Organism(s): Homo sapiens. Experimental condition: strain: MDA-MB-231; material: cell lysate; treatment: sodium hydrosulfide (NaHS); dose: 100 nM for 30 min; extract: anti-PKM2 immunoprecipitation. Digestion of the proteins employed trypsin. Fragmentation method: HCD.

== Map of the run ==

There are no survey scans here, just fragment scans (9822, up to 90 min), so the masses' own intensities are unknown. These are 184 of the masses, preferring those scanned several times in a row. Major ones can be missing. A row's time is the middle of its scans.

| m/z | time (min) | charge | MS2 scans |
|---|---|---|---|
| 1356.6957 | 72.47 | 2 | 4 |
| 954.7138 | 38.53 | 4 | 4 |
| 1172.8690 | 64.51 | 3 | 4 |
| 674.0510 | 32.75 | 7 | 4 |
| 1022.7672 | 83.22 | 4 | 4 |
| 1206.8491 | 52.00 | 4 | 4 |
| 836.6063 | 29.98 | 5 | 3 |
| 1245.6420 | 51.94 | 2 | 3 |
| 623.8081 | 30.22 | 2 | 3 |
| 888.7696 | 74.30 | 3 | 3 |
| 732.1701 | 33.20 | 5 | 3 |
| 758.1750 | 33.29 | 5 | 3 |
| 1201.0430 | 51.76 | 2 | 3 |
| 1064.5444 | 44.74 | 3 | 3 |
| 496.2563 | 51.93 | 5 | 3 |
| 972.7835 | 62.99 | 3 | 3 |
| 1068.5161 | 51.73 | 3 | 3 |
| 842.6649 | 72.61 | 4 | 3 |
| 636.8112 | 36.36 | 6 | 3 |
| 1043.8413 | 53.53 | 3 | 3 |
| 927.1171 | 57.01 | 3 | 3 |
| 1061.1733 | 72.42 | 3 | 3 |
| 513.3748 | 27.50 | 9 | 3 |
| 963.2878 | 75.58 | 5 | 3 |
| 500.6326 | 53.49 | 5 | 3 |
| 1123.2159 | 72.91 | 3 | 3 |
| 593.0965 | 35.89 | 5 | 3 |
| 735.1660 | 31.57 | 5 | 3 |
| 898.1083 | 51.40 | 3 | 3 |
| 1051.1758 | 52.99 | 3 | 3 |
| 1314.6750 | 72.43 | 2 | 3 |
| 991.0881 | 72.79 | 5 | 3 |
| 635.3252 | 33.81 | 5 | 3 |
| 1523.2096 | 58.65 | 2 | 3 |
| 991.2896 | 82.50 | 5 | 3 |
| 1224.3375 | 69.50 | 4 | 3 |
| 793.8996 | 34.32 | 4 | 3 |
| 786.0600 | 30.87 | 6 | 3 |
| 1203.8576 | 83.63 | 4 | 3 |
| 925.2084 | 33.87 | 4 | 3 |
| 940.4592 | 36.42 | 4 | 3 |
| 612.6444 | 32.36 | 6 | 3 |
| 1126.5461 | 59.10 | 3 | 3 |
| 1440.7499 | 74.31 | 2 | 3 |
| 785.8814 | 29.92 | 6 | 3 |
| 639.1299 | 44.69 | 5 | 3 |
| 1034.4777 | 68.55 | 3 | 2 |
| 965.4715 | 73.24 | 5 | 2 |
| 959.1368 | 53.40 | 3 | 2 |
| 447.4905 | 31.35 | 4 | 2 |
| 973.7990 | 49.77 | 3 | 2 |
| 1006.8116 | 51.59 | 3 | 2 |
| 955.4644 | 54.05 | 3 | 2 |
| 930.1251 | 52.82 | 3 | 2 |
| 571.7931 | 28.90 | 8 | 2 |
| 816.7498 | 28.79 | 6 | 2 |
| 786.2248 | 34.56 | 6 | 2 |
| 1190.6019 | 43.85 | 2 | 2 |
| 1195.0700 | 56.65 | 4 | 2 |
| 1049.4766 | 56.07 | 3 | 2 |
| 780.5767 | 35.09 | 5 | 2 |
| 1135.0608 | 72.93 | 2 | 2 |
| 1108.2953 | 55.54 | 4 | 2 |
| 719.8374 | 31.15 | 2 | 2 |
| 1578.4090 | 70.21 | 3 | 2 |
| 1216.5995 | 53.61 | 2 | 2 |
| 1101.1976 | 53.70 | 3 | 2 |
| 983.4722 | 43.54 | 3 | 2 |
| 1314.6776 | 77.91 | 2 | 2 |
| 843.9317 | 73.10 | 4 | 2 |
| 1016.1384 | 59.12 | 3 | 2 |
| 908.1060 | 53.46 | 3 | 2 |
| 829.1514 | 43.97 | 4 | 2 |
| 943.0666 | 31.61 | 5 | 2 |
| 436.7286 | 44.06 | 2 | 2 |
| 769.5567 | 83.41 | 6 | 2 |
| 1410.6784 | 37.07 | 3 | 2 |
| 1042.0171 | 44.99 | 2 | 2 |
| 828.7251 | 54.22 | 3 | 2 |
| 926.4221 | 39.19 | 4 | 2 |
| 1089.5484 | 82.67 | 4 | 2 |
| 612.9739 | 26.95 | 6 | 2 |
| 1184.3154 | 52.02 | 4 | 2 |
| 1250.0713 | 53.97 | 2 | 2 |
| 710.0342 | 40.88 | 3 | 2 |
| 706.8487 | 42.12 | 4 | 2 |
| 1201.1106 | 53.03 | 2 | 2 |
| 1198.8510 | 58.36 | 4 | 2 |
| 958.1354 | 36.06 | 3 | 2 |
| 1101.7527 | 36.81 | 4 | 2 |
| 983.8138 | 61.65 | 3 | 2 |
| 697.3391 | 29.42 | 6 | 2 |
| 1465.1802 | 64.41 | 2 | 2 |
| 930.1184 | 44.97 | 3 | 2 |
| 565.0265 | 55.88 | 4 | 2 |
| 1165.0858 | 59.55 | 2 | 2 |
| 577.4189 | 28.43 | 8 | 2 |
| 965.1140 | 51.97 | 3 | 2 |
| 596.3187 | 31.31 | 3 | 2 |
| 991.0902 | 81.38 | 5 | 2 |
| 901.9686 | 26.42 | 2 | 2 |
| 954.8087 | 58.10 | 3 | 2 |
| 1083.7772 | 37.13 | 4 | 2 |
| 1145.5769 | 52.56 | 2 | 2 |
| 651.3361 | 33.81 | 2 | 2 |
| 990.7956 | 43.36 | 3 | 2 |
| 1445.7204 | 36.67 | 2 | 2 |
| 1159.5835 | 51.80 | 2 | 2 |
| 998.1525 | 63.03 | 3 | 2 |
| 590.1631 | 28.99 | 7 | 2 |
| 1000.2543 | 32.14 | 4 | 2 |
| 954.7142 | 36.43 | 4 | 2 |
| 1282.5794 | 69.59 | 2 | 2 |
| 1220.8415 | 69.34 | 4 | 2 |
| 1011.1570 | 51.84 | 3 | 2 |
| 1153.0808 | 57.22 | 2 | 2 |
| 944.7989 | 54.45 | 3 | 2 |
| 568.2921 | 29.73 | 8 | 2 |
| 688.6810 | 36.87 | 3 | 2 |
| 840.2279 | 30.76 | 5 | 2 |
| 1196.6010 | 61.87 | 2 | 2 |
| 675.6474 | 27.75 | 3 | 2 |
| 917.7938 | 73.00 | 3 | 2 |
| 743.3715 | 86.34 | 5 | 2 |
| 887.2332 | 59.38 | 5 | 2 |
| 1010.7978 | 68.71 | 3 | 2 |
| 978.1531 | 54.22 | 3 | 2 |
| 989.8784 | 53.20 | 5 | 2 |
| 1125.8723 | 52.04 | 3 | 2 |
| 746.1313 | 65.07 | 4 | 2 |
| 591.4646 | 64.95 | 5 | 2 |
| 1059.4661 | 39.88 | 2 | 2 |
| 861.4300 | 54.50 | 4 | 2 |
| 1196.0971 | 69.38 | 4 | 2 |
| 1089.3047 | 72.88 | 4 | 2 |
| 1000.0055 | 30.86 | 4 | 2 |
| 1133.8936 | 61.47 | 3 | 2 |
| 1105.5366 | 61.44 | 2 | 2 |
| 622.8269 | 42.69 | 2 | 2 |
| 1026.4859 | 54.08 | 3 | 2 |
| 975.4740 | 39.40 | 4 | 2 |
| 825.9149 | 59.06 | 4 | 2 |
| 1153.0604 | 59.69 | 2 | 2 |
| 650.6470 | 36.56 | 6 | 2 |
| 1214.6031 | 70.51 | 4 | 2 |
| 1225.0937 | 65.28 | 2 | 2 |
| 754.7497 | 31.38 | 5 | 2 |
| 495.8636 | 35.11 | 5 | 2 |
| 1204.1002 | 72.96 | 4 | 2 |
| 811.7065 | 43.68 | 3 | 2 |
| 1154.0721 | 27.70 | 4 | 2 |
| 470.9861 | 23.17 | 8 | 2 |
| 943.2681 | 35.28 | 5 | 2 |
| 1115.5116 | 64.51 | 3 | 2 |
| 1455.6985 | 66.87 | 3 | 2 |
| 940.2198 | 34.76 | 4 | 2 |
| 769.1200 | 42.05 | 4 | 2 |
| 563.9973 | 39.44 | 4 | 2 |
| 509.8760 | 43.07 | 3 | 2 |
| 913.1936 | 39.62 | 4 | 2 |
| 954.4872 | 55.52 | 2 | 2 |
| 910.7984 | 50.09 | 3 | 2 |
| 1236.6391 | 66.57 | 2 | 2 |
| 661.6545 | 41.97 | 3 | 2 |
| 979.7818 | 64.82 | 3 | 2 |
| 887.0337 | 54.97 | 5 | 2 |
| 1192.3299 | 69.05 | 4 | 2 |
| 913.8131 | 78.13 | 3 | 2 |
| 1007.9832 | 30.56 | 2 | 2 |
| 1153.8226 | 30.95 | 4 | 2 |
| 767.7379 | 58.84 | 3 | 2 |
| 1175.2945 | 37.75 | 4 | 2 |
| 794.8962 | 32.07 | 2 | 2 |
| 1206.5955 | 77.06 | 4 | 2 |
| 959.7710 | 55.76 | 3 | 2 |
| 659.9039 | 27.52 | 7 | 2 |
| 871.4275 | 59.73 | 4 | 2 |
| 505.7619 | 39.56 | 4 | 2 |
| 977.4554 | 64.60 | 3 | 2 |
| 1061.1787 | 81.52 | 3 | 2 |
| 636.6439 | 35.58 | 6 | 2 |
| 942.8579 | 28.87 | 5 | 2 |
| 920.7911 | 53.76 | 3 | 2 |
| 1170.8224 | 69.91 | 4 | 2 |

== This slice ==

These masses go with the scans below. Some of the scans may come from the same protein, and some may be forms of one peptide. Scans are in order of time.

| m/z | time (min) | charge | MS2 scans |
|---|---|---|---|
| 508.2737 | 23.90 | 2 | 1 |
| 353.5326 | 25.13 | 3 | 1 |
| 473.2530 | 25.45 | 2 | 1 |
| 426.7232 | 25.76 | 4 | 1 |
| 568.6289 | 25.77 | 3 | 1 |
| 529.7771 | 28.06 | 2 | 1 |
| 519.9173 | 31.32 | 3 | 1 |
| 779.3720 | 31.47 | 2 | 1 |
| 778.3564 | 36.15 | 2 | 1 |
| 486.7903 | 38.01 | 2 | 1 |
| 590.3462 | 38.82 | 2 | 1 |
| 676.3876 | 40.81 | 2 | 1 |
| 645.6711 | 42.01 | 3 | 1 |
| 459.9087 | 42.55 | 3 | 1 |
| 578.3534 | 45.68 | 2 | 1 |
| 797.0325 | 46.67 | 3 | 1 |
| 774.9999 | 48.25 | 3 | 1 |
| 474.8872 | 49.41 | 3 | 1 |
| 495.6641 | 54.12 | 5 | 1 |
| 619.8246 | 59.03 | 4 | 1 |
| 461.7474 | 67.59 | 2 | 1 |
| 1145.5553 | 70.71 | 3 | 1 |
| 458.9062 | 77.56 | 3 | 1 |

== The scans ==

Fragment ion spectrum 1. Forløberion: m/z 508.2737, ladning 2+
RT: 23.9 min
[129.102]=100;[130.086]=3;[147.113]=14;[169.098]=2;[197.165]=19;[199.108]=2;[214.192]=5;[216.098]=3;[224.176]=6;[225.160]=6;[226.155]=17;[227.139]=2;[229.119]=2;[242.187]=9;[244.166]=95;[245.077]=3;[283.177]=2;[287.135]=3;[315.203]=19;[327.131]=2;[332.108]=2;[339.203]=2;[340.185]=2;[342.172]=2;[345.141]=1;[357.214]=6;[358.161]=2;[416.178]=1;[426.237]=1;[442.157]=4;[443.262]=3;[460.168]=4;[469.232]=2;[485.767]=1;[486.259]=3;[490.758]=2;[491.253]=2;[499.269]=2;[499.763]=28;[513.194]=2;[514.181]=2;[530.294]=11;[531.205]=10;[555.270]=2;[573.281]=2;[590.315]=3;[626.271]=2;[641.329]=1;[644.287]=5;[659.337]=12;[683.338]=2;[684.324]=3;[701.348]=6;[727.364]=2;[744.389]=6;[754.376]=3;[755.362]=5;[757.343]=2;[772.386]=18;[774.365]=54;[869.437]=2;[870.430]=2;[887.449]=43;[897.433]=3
Potential peptides:
- KGAEEEKPK (very strong)
From: ATP-dependent DNA helicase DDX11 (DDX11, Q96FC9) (or a close relative)
Peak labels: y1-H2O = 129.102, y2 = 244.166, y8 = 887.449, precursor-NH3 2+ = 499.763, b7 = 772.386, y2-H2O = 226.155, y1 = 147.113, a7 = 744.389, b7-NH3 = 755.362, b6 = 644.287, b7-H2O = 754.376, y1-NH3 = 130.086, precursor-H2O 2+ = 499.269, y2-NH3 = 227.139, y8-NH3 = 870.430, b2-NH3 = 169.098, b8 = 869.437
Likely also present: KLNESQAPK (2+), giving b2 = 242.187, y3 = 315.203, y4 = 443.262, y5 = 530.294, y6 = 659.337

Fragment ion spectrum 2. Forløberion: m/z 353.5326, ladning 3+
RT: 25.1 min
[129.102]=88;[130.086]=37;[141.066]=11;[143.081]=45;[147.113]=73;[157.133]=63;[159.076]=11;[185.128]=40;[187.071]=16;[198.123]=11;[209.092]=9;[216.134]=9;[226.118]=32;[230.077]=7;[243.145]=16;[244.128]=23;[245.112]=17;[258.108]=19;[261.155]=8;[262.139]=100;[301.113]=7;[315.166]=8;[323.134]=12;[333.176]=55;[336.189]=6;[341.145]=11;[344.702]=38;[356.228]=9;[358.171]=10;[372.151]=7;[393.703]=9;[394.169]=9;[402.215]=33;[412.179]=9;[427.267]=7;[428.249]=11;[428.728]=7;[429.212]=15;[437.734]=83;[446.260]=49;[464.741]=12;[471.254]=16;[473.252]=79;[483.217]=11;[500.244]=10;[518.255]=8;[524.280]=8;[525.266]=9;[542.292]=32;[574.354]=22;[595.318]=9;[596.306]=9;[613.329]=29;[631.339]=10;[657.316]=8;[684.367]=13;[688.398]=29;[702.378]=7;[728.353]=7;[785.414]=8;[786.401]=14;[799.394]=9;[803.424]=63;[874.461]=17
Potential peptides:
- IAADNKLADK (very strong)
Peak labels: y2 = 262.139, y1-H2O = 129.102, y8 2+ = 437.734, y9 2+ = 473.252, y1 = 147.113, y7 = 803.424, a2 = 157.133, y3 = 333.176, y4 = 446.260, AA internal = 143.081, b2 = 185.128, y6 2+ = 344.702, y1-NH3 = 130.086, y7 2+ = 402.215, y6 = 688.398, b6 = 613.329, y2-H2O = 244.128, y5 = 574.354, AAD internal = 258.108, y2-NH3 = 245.112, y8 = 874.461, NK internal = 243.145, AD internal = 187.071, DNKL internal = 471.254, y7-NH3 = 786.401, y9-NH3 2+ = 464.741, y4-H2O = 428.249, AD-CO internal = 159.076, DNK internal = 358.171, b6-NH3 = 596.306, b6-H2O = 595.318, y7-NH3 2+ = 393.703, NKL internal = 356.228, y3-H2O = 315.166, y7-H2O = 785.414, AADN internal = 372.151, DN internal = 230.077, ADN internal = 301.113, NKLA internal = 427.267, y8-H2O 2+ = 428.728, y6-NH3 2+ = 336.189

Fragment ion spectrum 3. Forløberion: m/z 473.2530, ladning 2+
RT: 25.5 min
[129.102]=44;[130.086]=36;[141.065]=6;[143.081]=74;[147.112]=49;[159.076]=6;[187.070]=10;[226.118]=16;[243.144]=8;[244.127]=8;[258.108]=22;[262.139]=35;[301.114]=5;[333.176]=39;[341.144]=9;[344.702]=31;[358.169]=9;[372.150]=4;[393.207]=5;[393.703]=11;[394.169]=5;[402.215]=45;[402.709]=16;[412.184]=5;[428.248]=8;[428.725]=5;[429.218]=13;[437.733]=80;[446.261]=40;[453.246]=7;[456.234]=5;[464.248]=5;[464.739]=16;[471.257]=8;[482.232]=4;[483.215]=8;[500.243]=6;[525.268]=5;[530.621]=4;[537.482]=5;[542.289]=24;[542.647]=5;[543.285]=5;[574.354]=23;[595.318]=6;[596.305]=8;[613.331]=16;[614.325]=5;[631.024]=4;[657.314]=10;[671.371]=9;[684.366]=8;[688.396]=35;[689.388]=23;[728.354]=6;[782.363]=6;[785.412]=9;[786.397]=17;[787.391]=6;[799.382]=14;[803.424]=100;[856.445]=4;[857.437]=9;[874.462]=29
Relative to scan 2, this peptide measures about 113.08 Da lighter. Recurring here: that scan's y4, y5, y6, y6 2+, y7, y7 2+, y8 and y8 2+. Moved by the same mass: scan 2's b6 to 500.243 (b5 here).
Potential peptides:
- AADNKLADK (very strong)
Peak labels: y7 = 803.424, y8 2+ = 437.733, b2 = 143.081, y1 = 147.112, y7 2+ = 402.215, y1-H2O = 129.102, y4 = 446.261, y3 = 333.176, y1-NH3 = 130.086, y2 = 262.139, y6 = 688.396, y6 2+ = 344.702, y8 = 874.462, y5 = 574.354, b3 = 258.108, y7-NH3 = 786.397, b6 = 613.331, precursor-NH3 2+ = 464.739, y8-NH3 2+ = 429.218, y7-NH3 2+ = 393.703, AD internal = 187.070, DNK internal = 358.169, y8-NH3 = 857.437, y6-NH3 = 671.371, y7-H2O = 785.412, b7 = 684.366, y4-H2O = 428.248, NK internal = 243.144, y2-H2O = 244.127, b5-NH3 = 483.215, DNKL internal = 471.257, b6-NH3 = 596.305, b5 = 500.243, b8-NH3 = 782.363, b6-H2O = 595.318, AD-CO internal = 159.076, ADN internal = 301.114, precursor-H2O 2+ = 464.248, y7-H2O 2+ = 393.207, y8-H2O 2+ = 428.725, b4 = 372.150, b5-H2O = 482.232, y8-H2O = 856.445

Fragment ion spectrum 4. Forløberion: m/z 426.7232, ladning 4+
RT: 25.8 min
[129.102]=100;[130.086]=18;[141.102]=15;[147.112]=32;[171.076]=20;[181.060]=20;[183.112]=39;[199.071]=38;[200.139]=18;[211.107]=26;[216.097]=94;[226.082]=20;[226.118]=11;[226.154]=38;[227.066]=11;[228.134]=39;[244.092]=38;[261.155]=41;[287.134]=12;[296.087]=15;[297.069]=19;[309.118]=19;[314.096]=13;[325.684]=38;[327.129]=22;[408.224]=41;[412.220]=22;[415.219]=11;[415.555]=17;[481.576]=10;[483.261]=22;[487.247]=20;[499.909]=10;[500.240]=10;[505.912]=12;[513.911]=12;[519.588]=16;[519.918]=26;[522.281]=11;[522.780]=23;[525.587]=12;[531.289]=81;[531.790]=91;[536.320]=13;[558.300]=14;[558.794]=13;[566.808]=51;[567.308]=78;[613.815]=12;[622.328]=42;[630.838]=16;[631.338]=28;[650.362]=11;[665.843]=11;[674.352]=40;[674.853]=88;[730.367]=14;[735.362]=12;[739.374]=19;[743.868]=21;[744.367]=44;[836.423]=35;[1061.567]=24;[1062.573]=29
Potential peptides:
- LNESQAPKADNKFNK (very strong)
Peak labels: y1-H2O = 129.102, y9 2+ iso1 = 531.790, y9 2+ = 531.289, y10 2+ = 566.808, y11-NH3 2+ = 622.328, y3 = 408.224, y2 = 261.155, y12 2+ = 674.352, b2 = 228.134, y5 2+ = 325.684, y7 = 836.423, y1 = 147.112, y9 iso1 = 1062.573, b2-NH3 = 211.107, y9 = 1061.567, y9-NH3 2+ = 522.780, PKAD internal = 412.220, a2 = 200.139, y1-NH3 = 130.086, y11 2+ = 630.838, y10-NH3 2+ = 558.300, y13-NH3 2+ = 730.367, y4 = 536.320, SQA internal = 287.134, y5 = 650.362, y9-H2O 2+ = 522.281, y12-NH3 2+ = 665.843

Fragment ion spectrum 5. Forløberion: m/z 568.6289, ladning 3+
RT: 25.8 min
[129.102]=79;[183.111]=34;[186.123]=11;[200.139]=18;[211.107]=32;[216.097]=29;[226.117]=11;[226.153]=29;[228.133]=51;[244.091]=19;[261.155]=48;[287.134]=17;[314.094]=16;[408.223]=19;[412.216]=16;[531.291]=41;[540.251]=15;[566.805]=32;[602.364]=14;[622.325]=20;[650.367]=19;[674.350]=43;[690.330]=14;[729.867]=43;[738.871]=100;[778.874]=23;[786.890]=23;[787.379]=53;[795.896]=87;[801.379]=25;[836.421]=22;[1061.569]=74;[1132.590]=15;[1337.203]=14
Same neutral mass as scan 4, at another charge and at about the same time. The peaks in common include that scan's b2, y2, y3, y7, y9, y9 2+, y10 2+ and y12 2+.
Potential peptides:
- LNESQAPKADNKFNK (very strong)
Peak labels: y13 2+ = 738.871, y14 2+ = 795.896, y1-H2O = 129.102, y9 = 1061.569, y14-NH3 2+ = 787.379, b2 = 228.133, y2 = 261.155, y12 2+ = 674.350, y13-H2O 2+ = 729.867, y9 2+ = 531.291, b2-NH3 = 211.107, y10 2+ = 566.805, SQ internal = 216.097, PK internal = 226.153, y14-H2O 2+ = 786.890, y7 = 836.421, y11-NH3 2+ = 622.325, NE internal = 244.091, y3 = 408.223, a2 = 200.139, SQA internal = 287.134, PKAD internal = 412.216

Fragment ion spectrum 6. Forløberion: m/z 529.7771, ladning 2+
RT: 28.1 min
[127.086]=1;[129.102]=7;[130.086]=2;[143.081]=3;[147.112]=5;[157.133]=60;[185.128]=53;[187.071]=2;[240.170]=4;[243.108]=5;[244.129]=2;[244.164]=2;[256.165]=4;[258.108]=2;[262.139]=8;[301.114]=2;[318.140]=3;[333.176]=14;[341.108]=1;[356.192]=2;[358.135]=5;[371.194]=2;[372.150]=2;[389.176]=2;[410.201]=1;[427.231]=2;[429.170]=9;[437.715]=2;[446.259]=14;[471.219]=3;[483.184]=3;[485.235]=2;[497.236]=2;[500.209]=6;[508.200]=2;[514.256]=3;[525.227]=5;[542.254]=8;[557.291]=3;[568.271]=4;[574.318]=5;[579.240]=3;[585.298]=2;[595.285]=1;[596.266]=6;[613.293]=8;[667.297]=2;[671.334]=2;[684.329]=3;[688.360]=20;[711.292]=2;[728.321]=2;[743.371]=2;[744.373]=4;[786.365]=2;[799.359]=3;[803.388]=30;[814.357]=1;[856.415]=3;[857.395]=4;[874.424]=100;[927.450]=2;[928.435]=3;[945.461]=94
Potential peptides:
- LAAEEAADLR (moderate)
From: Ciliary rootlet coiled-coil protein 2 (CROCC2, H7BZ55), if the peptide is right
Peak labels: y8 = 874.424, y9 = 945.461, a2 = 157.133, b2 = 185.128, y7 = 803.388, b3 = 256.165, y8-NH3 = 857.395, y9-NH3 = 928.435, AA internal = 143.081, y8-H2O = 856.415, AD internal = 187.071, y7-NH3 = 786.365, y9-H2O = 927.450, AAD internal = 258.108, y8 2+ = 437.715, AADL internal = 371.194

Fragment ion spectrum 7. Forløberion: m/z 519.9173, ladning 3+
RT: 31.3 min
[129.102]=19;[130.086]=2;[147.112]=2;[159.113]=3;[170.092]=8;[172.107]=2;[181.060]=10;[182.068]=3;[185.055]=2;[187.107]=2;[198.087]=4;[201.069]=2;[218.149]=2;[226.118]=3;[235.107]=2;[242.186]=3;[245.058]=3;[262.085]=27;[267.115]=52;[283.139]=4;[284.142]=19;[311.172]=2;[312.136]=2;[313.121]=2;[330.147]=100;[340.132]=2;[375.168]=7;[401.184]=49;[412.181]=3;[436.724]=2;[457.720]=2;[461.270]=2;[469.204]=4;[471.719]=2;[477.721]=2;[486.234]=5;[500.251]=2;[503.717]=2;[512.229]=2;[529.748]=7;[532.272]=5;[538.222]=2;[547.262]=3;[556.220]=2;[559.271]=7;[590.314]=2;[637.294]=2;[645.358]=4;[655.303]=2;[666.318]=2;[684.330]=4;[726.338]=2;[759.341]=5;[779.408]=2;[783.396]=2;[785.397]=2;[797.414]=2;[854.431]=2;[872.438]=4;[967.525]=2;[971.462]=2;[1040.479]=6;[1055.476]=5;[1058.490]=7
Potential peptides:
- REDVSGIASC(mmts)VFTK (strong)
From: LLGL scribble cell polarity complex component 2 (LLGL2, Q6P1M3)
Peak labels: b3 = 401.184, y1-H2O = 129.102, y10 = 1058.490, y10 2+ = 529.748, y10-H2O = 1040.479, y9 2+ = 486.234, b4 = 500.251, y1 = 147.112, y9-NH3 2+ = 477.721, y8 2+ = 457.720, y1-NH3 = 130.086, y9 = 971.462

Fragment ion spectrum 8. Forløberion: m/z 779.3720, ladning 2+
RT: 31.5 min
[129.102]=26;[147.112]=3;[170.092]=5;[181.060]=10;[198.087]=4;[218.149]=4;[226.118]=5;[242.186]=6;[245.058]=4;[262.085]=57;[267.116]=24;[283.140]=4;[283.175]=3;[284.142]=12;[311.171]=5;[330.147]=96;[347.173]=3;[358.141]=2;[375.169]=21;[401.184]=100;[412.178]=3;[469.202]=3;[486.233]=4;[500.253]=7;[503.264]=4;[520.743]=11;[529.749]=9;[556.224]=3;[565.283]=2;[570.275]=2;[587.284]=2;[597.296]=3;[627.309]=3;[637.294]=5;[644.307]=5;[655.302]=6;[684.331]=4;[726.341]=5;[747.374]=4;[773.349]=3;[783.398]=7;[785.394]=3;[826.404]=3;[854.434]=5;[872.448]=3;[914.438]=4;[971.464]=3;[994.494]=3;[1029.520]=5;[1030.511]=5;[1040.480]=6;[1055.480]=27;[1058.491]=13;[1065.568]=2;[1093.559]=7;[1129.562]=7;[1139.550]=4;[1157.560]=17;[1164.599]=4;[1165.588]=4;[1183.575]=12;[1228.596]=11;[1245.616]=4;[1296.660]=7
The same neutral mass as scan 7, in a different charge state and at about the same time. Shared peaks include that scan's b3, b4, y1, y9, y9 2+, y10 and y10 2+.
Potential peptides:
- REDVSGIASC(mmts)VFTK (strong)
From: LLGL scribble cell polarity complex component 2 (LLGL2, Q6P1M3)
Peak labels: b3 = 401.184, y1-H2O = 129.102, y11 = 1157.560, y10 = 1058.491, y10-H2O 2+ = 520.743, y10 2+ = 529.749, b4 = 500.253, y10-H2O = 1040.480, b6 = 644.307, y9 2+ = 486.233, y11-H2O = 1139.550, y8 = 914.438, y1 = 147.112, y9 = 971.464, y11-H2O 2+ = 570.275, b5 = 587.284

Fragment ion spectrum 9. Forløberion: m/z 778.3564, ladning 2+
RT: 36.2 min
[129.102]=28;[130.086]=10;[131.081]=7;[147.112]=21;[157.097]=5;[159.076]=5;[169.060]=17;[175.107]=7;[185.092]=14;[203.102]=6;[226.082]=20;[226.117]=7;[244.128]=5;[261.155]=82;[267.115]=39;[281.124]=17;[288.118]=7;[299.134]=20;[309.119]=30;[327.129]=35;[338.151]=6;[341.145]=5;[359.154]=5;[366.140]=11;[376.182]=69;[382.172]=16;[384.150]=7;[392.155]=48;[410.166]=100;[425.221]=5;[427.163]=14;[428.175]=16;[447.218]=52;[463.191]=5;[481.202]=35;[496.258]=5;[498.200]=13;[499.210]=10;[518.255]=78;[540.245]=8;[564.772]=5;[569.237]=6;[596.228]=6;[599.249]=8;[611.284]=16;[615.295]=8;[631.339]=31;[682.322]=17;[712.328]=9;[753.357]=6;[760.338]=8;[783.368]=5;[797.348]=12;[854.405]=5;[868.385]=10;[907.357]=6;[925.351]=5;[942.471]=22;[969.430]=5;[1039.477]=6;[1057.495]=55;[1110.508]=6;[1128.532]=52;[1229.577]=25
Potential peptides: none found

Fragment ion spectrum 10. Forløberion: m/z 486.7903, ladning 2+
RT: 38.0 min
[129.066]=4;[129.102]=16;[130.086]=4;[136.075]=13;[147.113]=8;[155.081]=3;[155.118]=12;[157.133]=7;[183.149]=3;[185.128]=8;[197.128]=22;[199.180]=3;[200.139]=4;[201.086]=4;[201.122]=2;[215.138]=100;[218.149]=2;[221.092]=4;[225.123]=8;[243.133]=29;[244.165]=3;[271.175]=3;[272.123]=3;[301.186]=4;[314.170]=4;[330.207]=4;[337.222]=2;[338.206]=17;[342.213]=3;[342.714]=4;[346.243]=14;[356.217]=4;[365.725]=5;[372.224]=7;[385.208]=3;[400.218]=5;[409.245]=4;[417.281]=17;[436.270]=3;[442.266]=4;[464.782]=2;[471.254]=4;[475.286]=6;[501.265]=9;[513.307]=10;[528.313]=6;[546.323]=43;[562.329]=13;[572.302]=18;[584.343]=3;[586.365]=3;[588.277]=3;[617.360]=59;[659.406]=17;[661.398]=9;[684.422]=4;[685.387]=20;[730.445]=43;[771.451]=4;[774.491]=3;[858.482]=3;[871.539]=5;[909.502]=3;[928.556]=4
Potential peptides:
- ELLAEAKAK (very strong)
From: Cytospin-B (SPECC1, Q5M775)
Peak labels: a2 = 215.138, y6 = 617.360, y5 = 546.323, y7 = 730.445, b2 = 243.133, y4 = 417.281, b3-H2O = 338.206, y1-H2O = 129.102, y3 = 346.243, b2-H2O = 225.123, y1 = 147.113, LA internal = 185.128, LA-CO internal = 157.133, y5-H2O = 528.313, AEAK internal = 400.218, y7 2+ = 365.725, y1-NH3 = 130.086, LAE internal = 314.170, y2-H2O = 200.139, AE internal = 201.086, b4-H2O = 409.245, b3 = 356.217, LAEA internal = 385.208, AEA internal = 272.123, AKA internal = 271.175, y2-NH3 = 201.122, y2 = 218.149

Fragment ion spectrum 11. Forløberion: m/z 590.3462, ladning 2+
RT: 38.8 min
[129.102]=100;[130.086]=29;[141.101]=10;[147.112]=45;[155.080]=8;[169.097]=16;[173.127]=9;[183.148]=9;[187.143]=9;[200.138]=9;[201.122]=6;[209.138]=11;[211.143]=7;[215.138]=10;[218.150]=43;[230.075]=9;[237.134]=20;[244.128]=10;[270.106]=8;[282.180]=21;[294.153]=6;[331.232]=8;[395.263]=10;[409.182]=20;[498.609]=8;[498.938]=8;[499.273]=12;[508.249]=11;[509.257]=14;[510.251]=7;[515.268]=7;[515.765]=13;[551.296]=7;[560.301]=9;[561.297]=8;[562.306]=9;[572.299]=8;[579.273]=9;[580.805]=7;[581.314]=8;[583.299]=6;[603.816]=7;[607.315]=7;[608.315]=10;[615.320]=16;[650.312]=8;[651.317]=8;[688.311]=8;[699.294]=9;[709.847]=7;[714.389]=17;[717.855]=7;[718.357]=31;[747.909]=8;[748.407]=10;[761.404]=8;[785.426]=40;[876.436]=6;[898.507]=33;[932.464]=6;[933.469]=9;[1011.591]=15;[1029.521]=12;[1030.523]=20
Potential peptides:
- APIIAVTRNPQ (very strong)
From: Pyruvate kinase PKM (PKM, P14618)
Peak labels: y7 = 785.426, y8 = 898.507, b3 = 282.180, y6 = 714.389, y5 = 615.320, b2 = 169.097, y9 = 1011.591, b4 = 395.263, y2 = 244.128, a2 = 141.101

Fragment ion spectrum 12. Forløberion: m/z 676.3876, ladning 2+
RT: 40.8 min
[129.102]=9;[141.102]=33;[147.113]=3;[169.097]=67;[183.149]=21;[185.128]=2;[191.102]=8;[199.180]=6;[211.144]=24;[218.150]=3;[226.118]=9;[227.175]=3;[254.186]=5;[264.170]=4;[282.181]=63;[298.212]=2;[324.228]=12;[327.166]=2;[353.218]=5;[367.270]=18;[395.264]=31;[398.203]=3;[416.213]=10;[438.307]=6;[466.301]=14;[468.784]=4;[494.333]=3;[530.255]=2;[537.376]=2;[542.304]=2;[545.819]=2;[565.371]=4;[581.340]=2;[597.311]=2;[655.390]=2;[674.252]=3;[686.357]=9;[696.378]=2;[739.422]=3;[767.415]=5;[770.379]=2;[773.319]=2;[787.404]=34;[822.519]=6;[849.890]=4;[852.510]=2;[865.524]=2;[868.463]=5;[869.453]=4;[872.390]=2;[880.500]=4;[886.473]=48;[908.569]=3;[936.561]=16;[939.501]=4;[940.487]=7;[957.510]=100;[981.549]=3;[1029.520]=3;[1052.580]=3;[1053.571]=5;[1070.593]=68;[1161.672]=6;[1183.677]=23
Compared with scan 11, the neutral mass is about 172.08 Da heavier. Recurring here: scan 11's b2, b3 and b4. Shifted by that mass: that scan's y2 to 416.213 (y4 here), y5 to 787.404 (y7 here), y6 to 886.473 (y8 here), y7 to 957.510 (y9 here), y8 to 1070.593 (y10 here).
Potential peptides:
- APIIAVTRNPQTA (very strong)
From: Pyruvate kinase PKM (PKM, P14618)
Peak labels: y9 = 957.510, y10 = 1070.593, b2 = 169.097, b3 = 282.181, y8 = 886.473, y7 = 787.404, a2 = 141.102, b4 = 395.264, PI internal = 211.144, y11 = 1183.677, PI-CO internal = 183.149, a4 = 367.270, b9 = 936.561, b5 = 466.301, PII internal = 324.228, y4 = 416.213, y6 = 686.357, PQ internal = 226.118, y2 = 191.102, y9-NH3 = 940.487, b8 = 822.519, b11 = 1161.672, a5 = 438.307, II-CO internal = 199.180, y8-H2O = 868.463, a3 = 254.186, y10-NH3 = 1053.571, b3-H2O = 264.170, y9-H2O = 939.501, y8-NH3 = 869.453, b9 2+ = 468.784, b6 = 565.371, II internal = 227.175, a9 = 908.569, y4-H2O = 398.203, PIIAV internal = 494.333, y10-H2O = 1052.580, y7-NH3 = 770.379, y5 = 530.255, PQT internal = 327.166, IIA internal = 298.212, b11 2+ = 581.340, IA internal = 185.128, a6 = 537.376

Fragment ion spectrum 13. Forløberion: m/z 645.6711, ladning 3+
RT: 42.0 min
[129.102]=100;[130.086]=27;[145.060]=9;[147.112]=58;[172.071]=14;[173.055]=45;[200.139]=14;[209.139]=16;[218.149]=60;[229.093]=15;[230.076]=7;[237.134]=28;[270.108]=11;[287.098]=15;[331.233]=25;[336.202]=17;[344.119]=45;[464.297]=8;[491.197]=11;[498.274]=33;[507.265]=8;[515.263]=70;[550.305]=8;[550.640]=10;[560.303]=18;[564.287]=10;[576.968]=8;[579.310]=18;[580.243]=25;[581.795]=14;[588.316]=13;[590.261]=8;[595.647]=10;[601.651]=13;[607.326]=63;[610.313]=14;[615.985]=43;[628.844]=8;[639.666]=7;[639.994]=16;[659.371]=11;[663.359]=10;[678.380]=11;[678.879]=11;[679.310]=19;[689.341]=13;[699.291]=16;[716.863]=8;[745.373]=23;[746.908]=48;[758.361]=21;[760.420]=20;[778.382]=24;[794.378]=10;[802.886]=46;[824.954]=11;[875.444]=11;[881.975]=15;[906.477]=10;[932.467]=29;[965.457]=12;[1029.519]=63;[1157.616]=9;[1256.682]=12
Potential peptides:
- DGNGVHVVKPGDTVNDIAK (very strong)
Peak labels: y1-H2O = 129.102, y10 2+ = 515.263, y10 = 1029.519, y18 3+ = 607.326, y2 = 218.149, y1 = 147.112, y14 2+ = 746.908, b16 2+ = 802.886, b4 = 344.119, b2 = 173.055, y9 = 932.467, VH internal = 237.134, y1-NH3 = 130.086, y3 = 331.233, b6 = 580.243, b8 = 778.382, b15 2+ = 745.373, y7 = 760.420, b7 = 679.310, y11 2+ = 579.310, y5 = 560.303, VHV internal = 336.202, VH-CO internal = 209.139, precursor-NH3 3+ = 639.994, GNG internal = 229.093, y17 2+ = 881.975, b3 = 287.098, GN internal = 172.071, y2-H2O = 200.139, y17 3+ = 588.316, y12 = 1256.682, PGD internal = 270.108, y6 = 659.371, y8 = 875.444, y16 2+ = 824.954, y13 2+ iso1 = 678.879, y13 2+ = 678.380, b9 = 906.477, b16-NH3 2+ = 794.378, y16 3+ iso1 = 550.640, y11 = 1157.616, a2 = 145.060, HVVK internal = 464.297, y16 3+ = 550.305, y12 2+ = 628.844, precursor-H2O 3+ = 639.666, ND internal = 230.076

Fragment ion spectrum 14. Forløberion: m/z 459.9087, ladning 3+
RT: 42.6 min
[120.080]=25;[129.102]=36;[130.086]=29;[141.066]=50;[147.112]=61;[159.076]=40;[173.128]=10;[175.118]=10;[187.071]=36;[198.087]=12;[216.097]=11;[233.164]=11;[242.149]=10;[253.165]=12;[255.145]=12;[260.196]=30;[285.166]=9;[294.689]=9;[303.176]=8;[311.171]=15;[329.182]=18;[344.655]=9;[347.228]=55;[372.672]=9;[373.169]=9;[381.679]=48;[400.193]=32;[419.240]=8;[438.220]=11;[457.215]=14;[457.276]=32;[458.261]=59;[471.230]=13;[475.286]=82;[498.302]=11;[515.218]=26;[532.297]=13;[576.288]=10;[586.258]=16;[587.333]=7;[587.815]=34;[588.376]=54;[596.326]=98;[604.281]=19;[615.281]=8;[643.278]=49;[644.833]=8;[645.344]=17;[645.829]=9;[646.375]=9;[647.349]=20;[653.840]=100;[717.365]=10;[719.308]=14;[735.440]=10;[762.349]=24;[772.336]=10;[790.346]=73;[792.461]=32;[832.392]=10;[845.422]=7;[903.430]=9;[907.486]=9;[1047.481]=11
Potential peptides:
- YSTFSGFLVFPL (strong)
From: Cerebellin-1 (CBLN1, P23435) (or a close relative)
Peak labels: y4 = 475.286, b7 = 790.346, y5 = 588.376, b6 = 643.278, y7 = 792.461, immonium F = 120.080, a7 = 762.349, b5 = 586.258, b7-H2O = 772.336, y6 = 735.440, b8 = 903.430, a6 = 615.281

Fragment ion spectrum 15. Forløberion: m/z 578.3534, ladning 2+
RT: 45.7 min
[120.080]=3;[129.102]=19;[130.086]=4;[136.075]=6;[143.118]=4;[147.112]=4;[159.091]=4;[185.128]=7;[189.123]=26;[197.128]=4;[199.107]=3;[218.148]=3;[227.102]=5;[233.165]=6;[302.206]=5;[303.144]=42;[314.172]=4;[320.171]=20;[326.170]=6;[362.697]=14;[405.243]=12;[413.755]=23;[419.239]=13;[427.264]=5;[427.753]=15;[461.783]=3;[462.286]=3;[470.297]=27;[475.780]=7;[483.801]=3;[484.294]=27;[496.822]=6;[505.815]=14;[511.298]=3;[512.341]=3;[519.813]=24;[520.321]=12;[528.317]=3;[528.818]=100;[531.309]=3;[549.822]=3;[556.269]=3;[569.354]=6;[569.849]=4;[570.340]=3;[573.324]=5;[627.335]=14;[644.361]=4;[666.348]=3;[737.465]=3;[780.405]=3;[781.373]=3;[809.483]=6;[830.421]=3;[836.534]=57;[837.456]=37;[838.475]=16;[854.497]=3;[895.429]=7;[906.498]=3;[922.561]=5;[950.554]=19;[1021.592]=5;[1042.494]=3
Potential peptides:
- YRPRAPIIAV (very strong)
From: Pyruvate kinase PKM (PKM, P14618)
Peak labels: y8 = 836.534, b2-NH3 = 303.144, b8 2+ = 484.294, y2 = 189.123, b9 2+ = 519.813, b2 = 320.171, b8-NH3 = 950.554, b7 2+ = 427.753, b6-NH3 2+ = 362.697, b5-NH3 = 627.335, b7-NH3 2+ = 419.239, b8-NH3 2+ = 475.780, IA internal = 185.128, immonium Y = 136.075, y9 2+ = 496.822, b4 = 573.324, b9-NH3 = 1021.592, y3 = 302.206, b5-NH3 2+ = 314.172, b5 = 644.361, y5 = 512.341, b9-NH3 2+ = 511.298, b7 = 854.497

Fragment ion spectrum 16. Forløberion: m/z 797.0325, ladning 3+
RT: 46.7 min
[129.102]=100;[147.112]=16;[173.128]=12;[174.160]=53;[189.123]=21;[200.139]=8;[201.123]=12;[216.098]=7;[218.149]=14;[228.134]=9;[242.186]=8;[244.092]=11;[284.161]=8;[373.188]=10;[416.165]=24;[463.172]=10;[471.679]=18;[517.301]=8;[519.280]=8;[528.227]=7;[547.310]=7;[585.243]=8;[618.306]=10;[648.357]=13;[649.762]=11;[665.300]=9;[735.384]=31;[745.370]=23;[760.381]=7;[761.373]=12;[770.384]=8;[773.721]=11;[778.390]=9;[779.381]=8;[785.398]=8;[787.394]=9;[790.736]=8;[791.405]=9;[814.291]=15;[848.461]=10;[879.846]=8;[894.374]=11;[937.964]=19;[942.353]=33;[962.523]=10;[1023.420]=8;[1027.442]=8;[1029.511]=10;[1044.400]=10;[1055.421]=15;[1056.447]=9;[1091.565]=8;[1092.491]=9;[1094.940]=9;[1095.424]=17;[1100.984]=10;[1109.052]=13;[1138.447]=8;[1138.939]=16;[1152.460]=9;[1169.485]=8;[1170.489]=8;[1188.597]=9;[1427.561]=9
Potential peptides:
- IQHN(deam)GNC(mmts)QLNEENLSTKTEAV (moderate)
- IQHNGN(deam)C(mmts)QLNEENLSTKTEAV (very weak)
- IQ(deam)HNGNC(mmts)QLNEENLSTKTEAV (very weak)
From: Splicing regulatory glutamine/lysine-rich protein 1 (SREK1, Q8WXA9)
Peak labels for the first candidate: b8 = 942.353, y7 = 735.384, y2 = 189.123, b8 2+ = 471.679, b9 = 1055.421, b7 = 814.291, y6 = 648.357, b11 2+ = 649.762, y8 = 848.461, b19 2+ = 1100.984, y9 = 962.523, b8-NH3 2+ = 463.172, b19-NH3 2+ = 1092.491, b12 = 1427.561, b6 = 665.300, b10-NH3 = 1152.460, b10 iso1 = 1170.489, y14-H2O 2+ = 779.381, b10 = 1169.485, b10 2+ = 585.243, y10 = 1091.565, b18-H2O 2+ = 1027.442, y5 = 547.310, b9 2+ = 528.227

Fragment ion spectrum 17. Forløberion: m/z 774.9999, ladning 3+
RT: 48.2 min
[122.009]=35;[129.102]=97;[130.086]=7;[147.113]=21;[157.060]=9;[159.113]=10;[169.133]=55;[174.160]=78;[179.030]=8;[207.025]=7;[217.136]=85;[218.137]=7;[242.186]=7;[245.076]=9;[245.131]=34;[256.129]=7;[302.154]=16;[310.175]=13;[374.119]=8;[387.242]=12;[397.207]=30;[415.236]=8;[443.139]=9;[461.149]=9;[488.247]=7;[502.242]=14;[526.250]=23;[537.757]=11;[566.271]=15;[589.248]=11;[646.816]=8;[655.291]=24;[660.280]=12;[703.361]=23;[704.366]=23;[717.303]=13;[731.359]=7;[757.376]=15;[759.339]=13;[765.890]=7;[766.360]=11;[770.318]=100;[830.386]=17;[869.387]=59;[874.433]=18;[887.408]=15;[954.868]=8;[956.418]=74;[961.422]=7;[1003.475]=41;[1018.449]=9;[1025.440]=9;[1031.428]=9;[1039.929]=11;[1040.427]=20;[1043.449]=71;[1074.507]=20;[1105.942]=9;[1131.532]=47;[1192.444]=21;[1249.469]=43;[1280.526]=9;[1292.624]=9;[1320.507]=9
Potential peptides:
- LMGIKSEDEAGC(mmts)SSVDEESYK (very strong)
From: Arginine/serine-rich coiled-coil protein 2 (RSRC2, Q7L4I2)
Peak labels: y6 = 770.318, y1-H2O = 129.102, a2 = 217.136, y8 = 956.418, y9 = 1043.449, y7 = 869.387, b11 = 1131.532, y11 = 1249.469, b9 = 1003.475, b2 = 245.131, y3 = 397.207, y5 = 655.291, y4 = 526.250, y1 = 147.113, y10 = 1192.444, b10 = 1074.507, y19 2+ iso1 = 1040.427, b8 = 874.433, b3 = 302.154, b11 2+ = 566.271, b9 2+ = 502.242, y2 = 310.175, a4 = 387.242, y19 2+ = 1039.929, b10 2+ = 537.757, ED internal = 245.076, SEDE internal = 461.149, y9-H2O = 1025.440, y12 = 1320.507, b12 = 1280.526, y17 2+ = 954.868, GC(mmts)-CO internal = 179.030, EDE internal = 374.119, b4 = 415.236, a2 iso1 = 218.137, y1-NH3 = 130.086, IK internal = 242.186, GC(mmts) internal = 207.025

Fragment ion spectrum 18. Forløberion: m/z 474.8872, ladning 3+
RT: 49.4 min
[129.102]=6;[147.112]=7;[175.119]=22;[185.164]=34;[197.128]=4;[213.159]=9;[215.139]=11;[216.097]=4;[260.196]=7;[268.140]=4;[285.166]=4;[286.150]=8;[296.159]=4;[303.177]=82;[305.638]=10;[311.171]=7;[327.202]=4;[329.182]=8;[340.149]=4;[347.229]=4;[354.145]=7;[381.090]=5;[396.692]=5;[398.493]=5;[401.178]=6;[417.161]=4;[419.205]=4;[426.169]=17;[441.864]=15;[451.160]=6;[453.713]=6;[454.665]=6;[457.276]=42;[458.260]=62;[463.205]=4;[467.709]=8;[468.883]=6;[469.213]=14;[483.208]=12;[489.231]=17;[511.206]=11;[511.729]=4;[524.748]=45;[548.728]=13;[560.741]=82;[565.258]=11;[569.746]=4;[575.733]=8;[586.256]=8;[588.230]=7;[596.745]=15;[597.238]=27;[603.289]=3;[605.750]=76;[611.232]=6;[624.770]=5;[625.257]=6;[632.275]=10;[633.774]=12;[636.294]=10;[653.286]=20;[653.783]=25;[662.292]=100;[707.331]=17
Potential peptides: unidentified

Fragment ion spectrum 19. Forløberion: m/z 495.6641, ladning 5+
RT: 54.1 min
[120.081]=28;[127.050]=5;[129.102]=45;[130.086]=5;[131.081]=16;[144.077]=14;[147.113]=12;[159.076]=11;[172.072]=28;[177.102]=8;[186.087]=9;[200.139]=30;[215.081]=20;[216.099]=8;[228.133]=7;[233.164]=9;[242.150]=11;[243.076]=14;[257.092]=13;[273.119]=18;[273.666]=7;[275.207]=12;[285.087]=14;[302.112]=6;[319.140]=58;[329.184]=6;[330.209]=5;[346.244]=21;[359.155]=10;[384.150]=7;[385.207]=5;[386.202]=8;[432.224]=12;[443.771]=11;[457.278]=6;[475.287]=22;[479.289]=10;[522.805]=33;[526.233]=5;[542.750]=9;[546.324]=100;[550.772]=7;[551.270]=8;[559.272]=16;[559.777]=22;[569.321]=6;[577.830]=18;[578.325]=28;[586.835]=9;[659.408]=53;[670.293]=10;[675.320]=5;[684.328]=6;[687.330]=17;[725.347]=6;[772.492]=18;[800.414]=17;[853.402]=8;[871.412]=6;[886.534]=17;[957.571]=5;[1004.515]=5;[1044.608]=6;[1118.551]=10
Potential peptides:
- NGFIQSLKDDPSQSANLLAEAKK (very strong)
Peak labels: y5 = 546.324, b3 = 319.140, y6 = 659.408, y1-H2O = 129.102, y10 2+ = 522.805, AK internal = 200.139, immonium F = 120.081, b2 = 172.072, y11-NH3 2+ = 578.325, y4 = 475.287, b10 2+ = 559.777, y3 = 346.244, SAN internal = 273.119, y11-H2O 2+ = 577.830, y7 = 772.492, y8 = 886.534, SA-CO internal = 131.081, a2 = 144.077, y2 = 275.207, y1 = 147.113, b4 = 432.224, IQ internal = 242.150, SA internal = 159.076, y8 2+ = 443.771, y9 2+ = 479.289, b10 = 1118.551, KDD internal = 359.155, y11 2+ = 586.835, AN internal = 186.087, QS internal = 216.099, SANL internal = 386.202, b10-H2O 2+ iso1 = 551.270, y5 2+ = 273.666, b10-H2O 2+ = 550.772, NL internal = 228.133, y10 = 1044.608, y4-H2O = 457.278, IQS internal = 329.184, b3-NH3 = 302.112, y6 2+ = 330.209, y1-NH3 = 130.086, y9 = 957.571, LAEA internal = 385.207

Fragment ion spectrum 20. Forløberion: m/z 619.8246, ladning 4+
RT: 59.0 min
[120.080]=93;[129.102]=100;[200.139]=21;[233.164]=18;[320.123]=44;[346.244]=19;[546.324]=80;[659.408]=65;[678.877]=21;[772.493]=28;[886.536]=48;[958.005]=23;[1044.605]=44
Potential peptides:
- N(deam)GFIQSLKDDPSQSANLLAEAKK via the M+1 peak (strong)
Peak labels: y1-H2O = 129.102, immonium F = 120.080, y5 = 546.324, y6 = 659.408, y8 = 886.536, b3 = 320.123, y10 = 1044.605, y7 = 772.493, y18 2+ = 958.005, AK internal = 200.139, y13 2+ = 678.877, y3 = 346.244

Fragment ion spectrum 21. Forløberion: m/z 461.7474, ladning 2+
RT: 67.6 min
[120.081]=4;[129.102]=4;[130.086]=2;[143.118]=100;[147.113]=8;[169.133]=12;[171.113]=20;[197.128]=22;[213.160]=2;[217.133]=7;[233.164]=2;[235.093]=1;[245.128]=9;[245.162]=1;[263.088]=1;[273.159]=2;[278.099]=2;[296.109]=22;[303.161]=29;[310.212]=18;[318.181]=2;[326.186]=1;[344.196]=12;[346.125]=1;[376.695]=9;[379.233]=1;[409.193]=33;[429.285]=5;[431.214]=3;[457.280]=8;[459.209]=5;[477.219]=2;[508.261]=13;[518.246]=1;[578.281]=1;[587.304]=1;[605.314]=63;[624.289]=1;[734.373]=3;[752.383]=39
Potential peptides:
- GIFPVLC(mmts)K (very strong)
From: Pyruvate kinase PKM (PKM, P14618)
Peak labels: a2 = 143.118, y5 = 605.314, y6 = 752.383, y3 = 409.193, y5 2+ = 303.161, PV internal = 197.128, y2 = 296.109, b2 = 171.113, PVL internal = 310.212, y4 = 508.261, PV-CO internal = 169.133, FPV internal = 344.196, FP internal = 245.128, y6 2+ = 376.695, IFPV internal = 457.280, y1 = 147.113, FP-CO internal = 217.133, PVLC(mmts) internal = 459.209, y1-H2O = 129.102, immonium F = 120.081, y1-NH3 = 130.086, y2-H2O = 278.099, b3 = 318.181, VL internal = 213.160, LC(mmts)-CO internal = 235.093, LC(mmts) internal = 263.088

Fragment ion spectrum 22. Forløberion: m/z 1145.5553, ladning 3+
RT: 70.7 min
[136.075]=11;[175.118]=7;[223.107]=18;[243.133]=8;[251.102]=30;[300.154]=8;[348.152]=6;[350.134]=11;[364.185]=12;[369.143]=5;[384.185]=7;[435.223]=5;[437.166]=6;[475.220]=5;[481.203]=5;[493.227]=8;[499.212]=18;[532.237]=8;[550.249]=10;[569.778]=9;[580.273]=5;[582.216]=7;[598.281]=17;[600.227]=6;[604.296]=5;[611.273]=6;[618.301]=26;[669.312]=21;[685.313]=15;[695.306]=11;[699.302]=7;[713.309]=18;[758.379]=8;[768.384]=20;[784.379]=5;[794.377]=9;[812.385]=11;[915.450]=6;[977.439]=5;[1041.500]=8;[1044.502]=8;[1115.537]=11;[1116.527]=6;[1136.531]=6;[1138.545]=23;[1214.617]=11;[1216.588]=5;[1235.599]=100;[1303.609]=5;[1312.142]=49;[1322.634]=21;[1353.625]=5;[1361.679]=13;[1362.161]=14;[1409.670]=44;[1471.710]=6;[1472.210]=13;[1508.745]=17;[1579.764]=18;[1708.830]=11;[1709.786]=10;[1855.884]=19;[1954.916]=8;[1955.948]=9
Potential peptides:
- SYIEGYVPSQADVAVFEAVSSPPPADLC(mmts)HALR (very strong)
From: Elongation factor 1-beta (EEF1B2, P24534)
Peak labels: y11 = 1235.599, y25 2+ = 1312.142, b13 = 1409.670, b2 = 251.102, y11 2+ = 618.301, y10 = 1138.545, y12 = 1322.634, b17 = 1855.884, PSQAD internal = 499.212, b15 = 1579.764, b6 = 713.309, a2 = 223.107, y14 = 1508.745, PSQADV internal = 598.281, y28 2+ iso1 = 1472.210, y26 2+ = 1361.679, b3 = 364.185, y16 = 1708.830, b7 = 812.385, EGY internal = 350.134, b6-H2O = 695.306, immonium Y = 136.075, b5 = 550.249, b16-NH3 = 1709.786, b7-H2O = 794.377, y10 2+ = 569.778, y6 = 758.379, b5-H2O = 532.237, y18 = 1954.916, IEG internal = 300.154, IE internal = 243.133, y9 = 1041.500, b4 = 493.227, PSQA internal = 384.185, y1 = 175.118, y28 2+ = 1471.710, FEA internal = 348.152, y25-NH3 2+ = 1303.609, b4-H2O = 475.220

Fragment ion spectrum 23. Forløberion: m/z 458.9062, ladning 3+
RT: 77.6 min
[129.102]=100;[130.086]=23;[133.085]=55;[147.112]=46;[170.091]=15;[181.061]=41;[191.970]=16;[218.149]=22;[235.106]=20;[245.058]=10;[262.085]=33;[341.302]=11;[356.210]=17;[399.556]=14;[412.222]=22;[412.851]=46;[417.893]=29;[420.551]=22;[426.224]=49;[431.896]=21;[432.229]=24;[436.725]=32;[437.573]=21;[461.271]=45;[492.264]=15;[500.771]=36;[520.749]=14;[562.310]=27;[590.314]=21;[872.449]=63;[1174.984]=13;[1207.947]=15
Potential peptides: unassigned

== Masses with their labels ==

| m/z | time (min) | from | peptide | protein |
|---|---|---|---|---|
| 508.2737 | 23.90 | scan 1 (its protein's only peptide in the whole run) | KGAEEEKPK | DDX11 (or a close relative) (rests on one peptide) |
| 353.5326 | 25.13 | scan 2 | IAADNKLADK | - |
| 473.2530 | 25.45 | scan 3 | AADNKLADK | - |
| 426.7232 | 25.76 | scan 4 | LNESQAPKADNKFNK | - |
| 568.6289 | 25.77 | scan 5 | LNESQAPKADNKFNK | - |
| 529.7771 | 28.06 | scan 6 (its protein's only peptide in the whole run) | LAAEEAADLR (uncertain) | CROCC2, if the peptide is right (rests on one peptide) |
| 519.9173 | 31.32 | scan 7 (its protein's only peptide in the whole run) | REDVSGIASC(mmts)VFTK | LLGL2 (rests on one peptide) |
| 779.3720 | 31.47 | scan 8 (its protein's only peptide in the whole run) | REDVSGIASC(mmts)VFTK | LLGL2 (rests on one peptide) |
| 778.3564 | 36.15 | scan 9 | unassigned | - |
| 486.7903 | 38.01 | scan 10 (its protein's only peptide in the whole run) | ELLAEAKAK | SPECC1 (rests on one peptide) |
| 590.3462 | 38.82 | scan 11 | APIIAVTRNPQ | PKM |
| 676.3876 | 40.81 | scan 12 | APIIAVTRNPQTA | PKM |
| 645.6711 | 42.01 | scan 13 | DGNGVHVVKPGDTVNDIAK | - |
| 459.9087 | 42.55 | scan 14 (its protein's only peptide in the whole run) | YSTFSGFLVFPL | CBLN1 (or a close relative) (rests on one peptide) |
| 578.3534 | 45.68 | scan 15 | YRPRAPIIAV | PKM |
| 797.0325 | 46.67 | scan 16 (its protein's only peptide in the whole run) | IQHN(deam)GNC(mmts)QLNEENLSTKTEAV (site uncertain) | SREK1 (rests on one peptide) |
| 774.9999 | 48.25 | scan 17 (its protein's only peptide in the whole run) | LMGIKSEDEAGC(mmts)SSVDEESYK | RSRC2 (rests on one peptide) |
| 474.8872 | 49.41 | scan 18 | unassigned | - |
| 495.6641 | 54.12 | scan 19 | NGFIQSLKDDPSQSANLLAEAKK | - |
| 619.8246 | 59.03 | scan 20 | N(deam)GFIQSLKDDPSQSANLLAEAKK via the M+1 peak | - |
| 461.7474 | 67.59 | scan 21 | GIFPVLC(mmts)K | PKM |
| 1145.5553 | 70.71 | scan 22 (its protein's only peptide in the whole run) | SYIEGYVPSQADVAVFEAVSSPPPADLC(mmts)HALR | EEF1B2 (rests on one peptide) |
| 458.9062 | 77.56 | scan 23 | unassigned | - |

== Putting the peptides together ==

- Scans 11, 12, 15 and 21: 4 peptides of Pyruvate kinase PKM (PKM, P14618). These scans cover residues 444-460 and 468-475 of its 531 residues.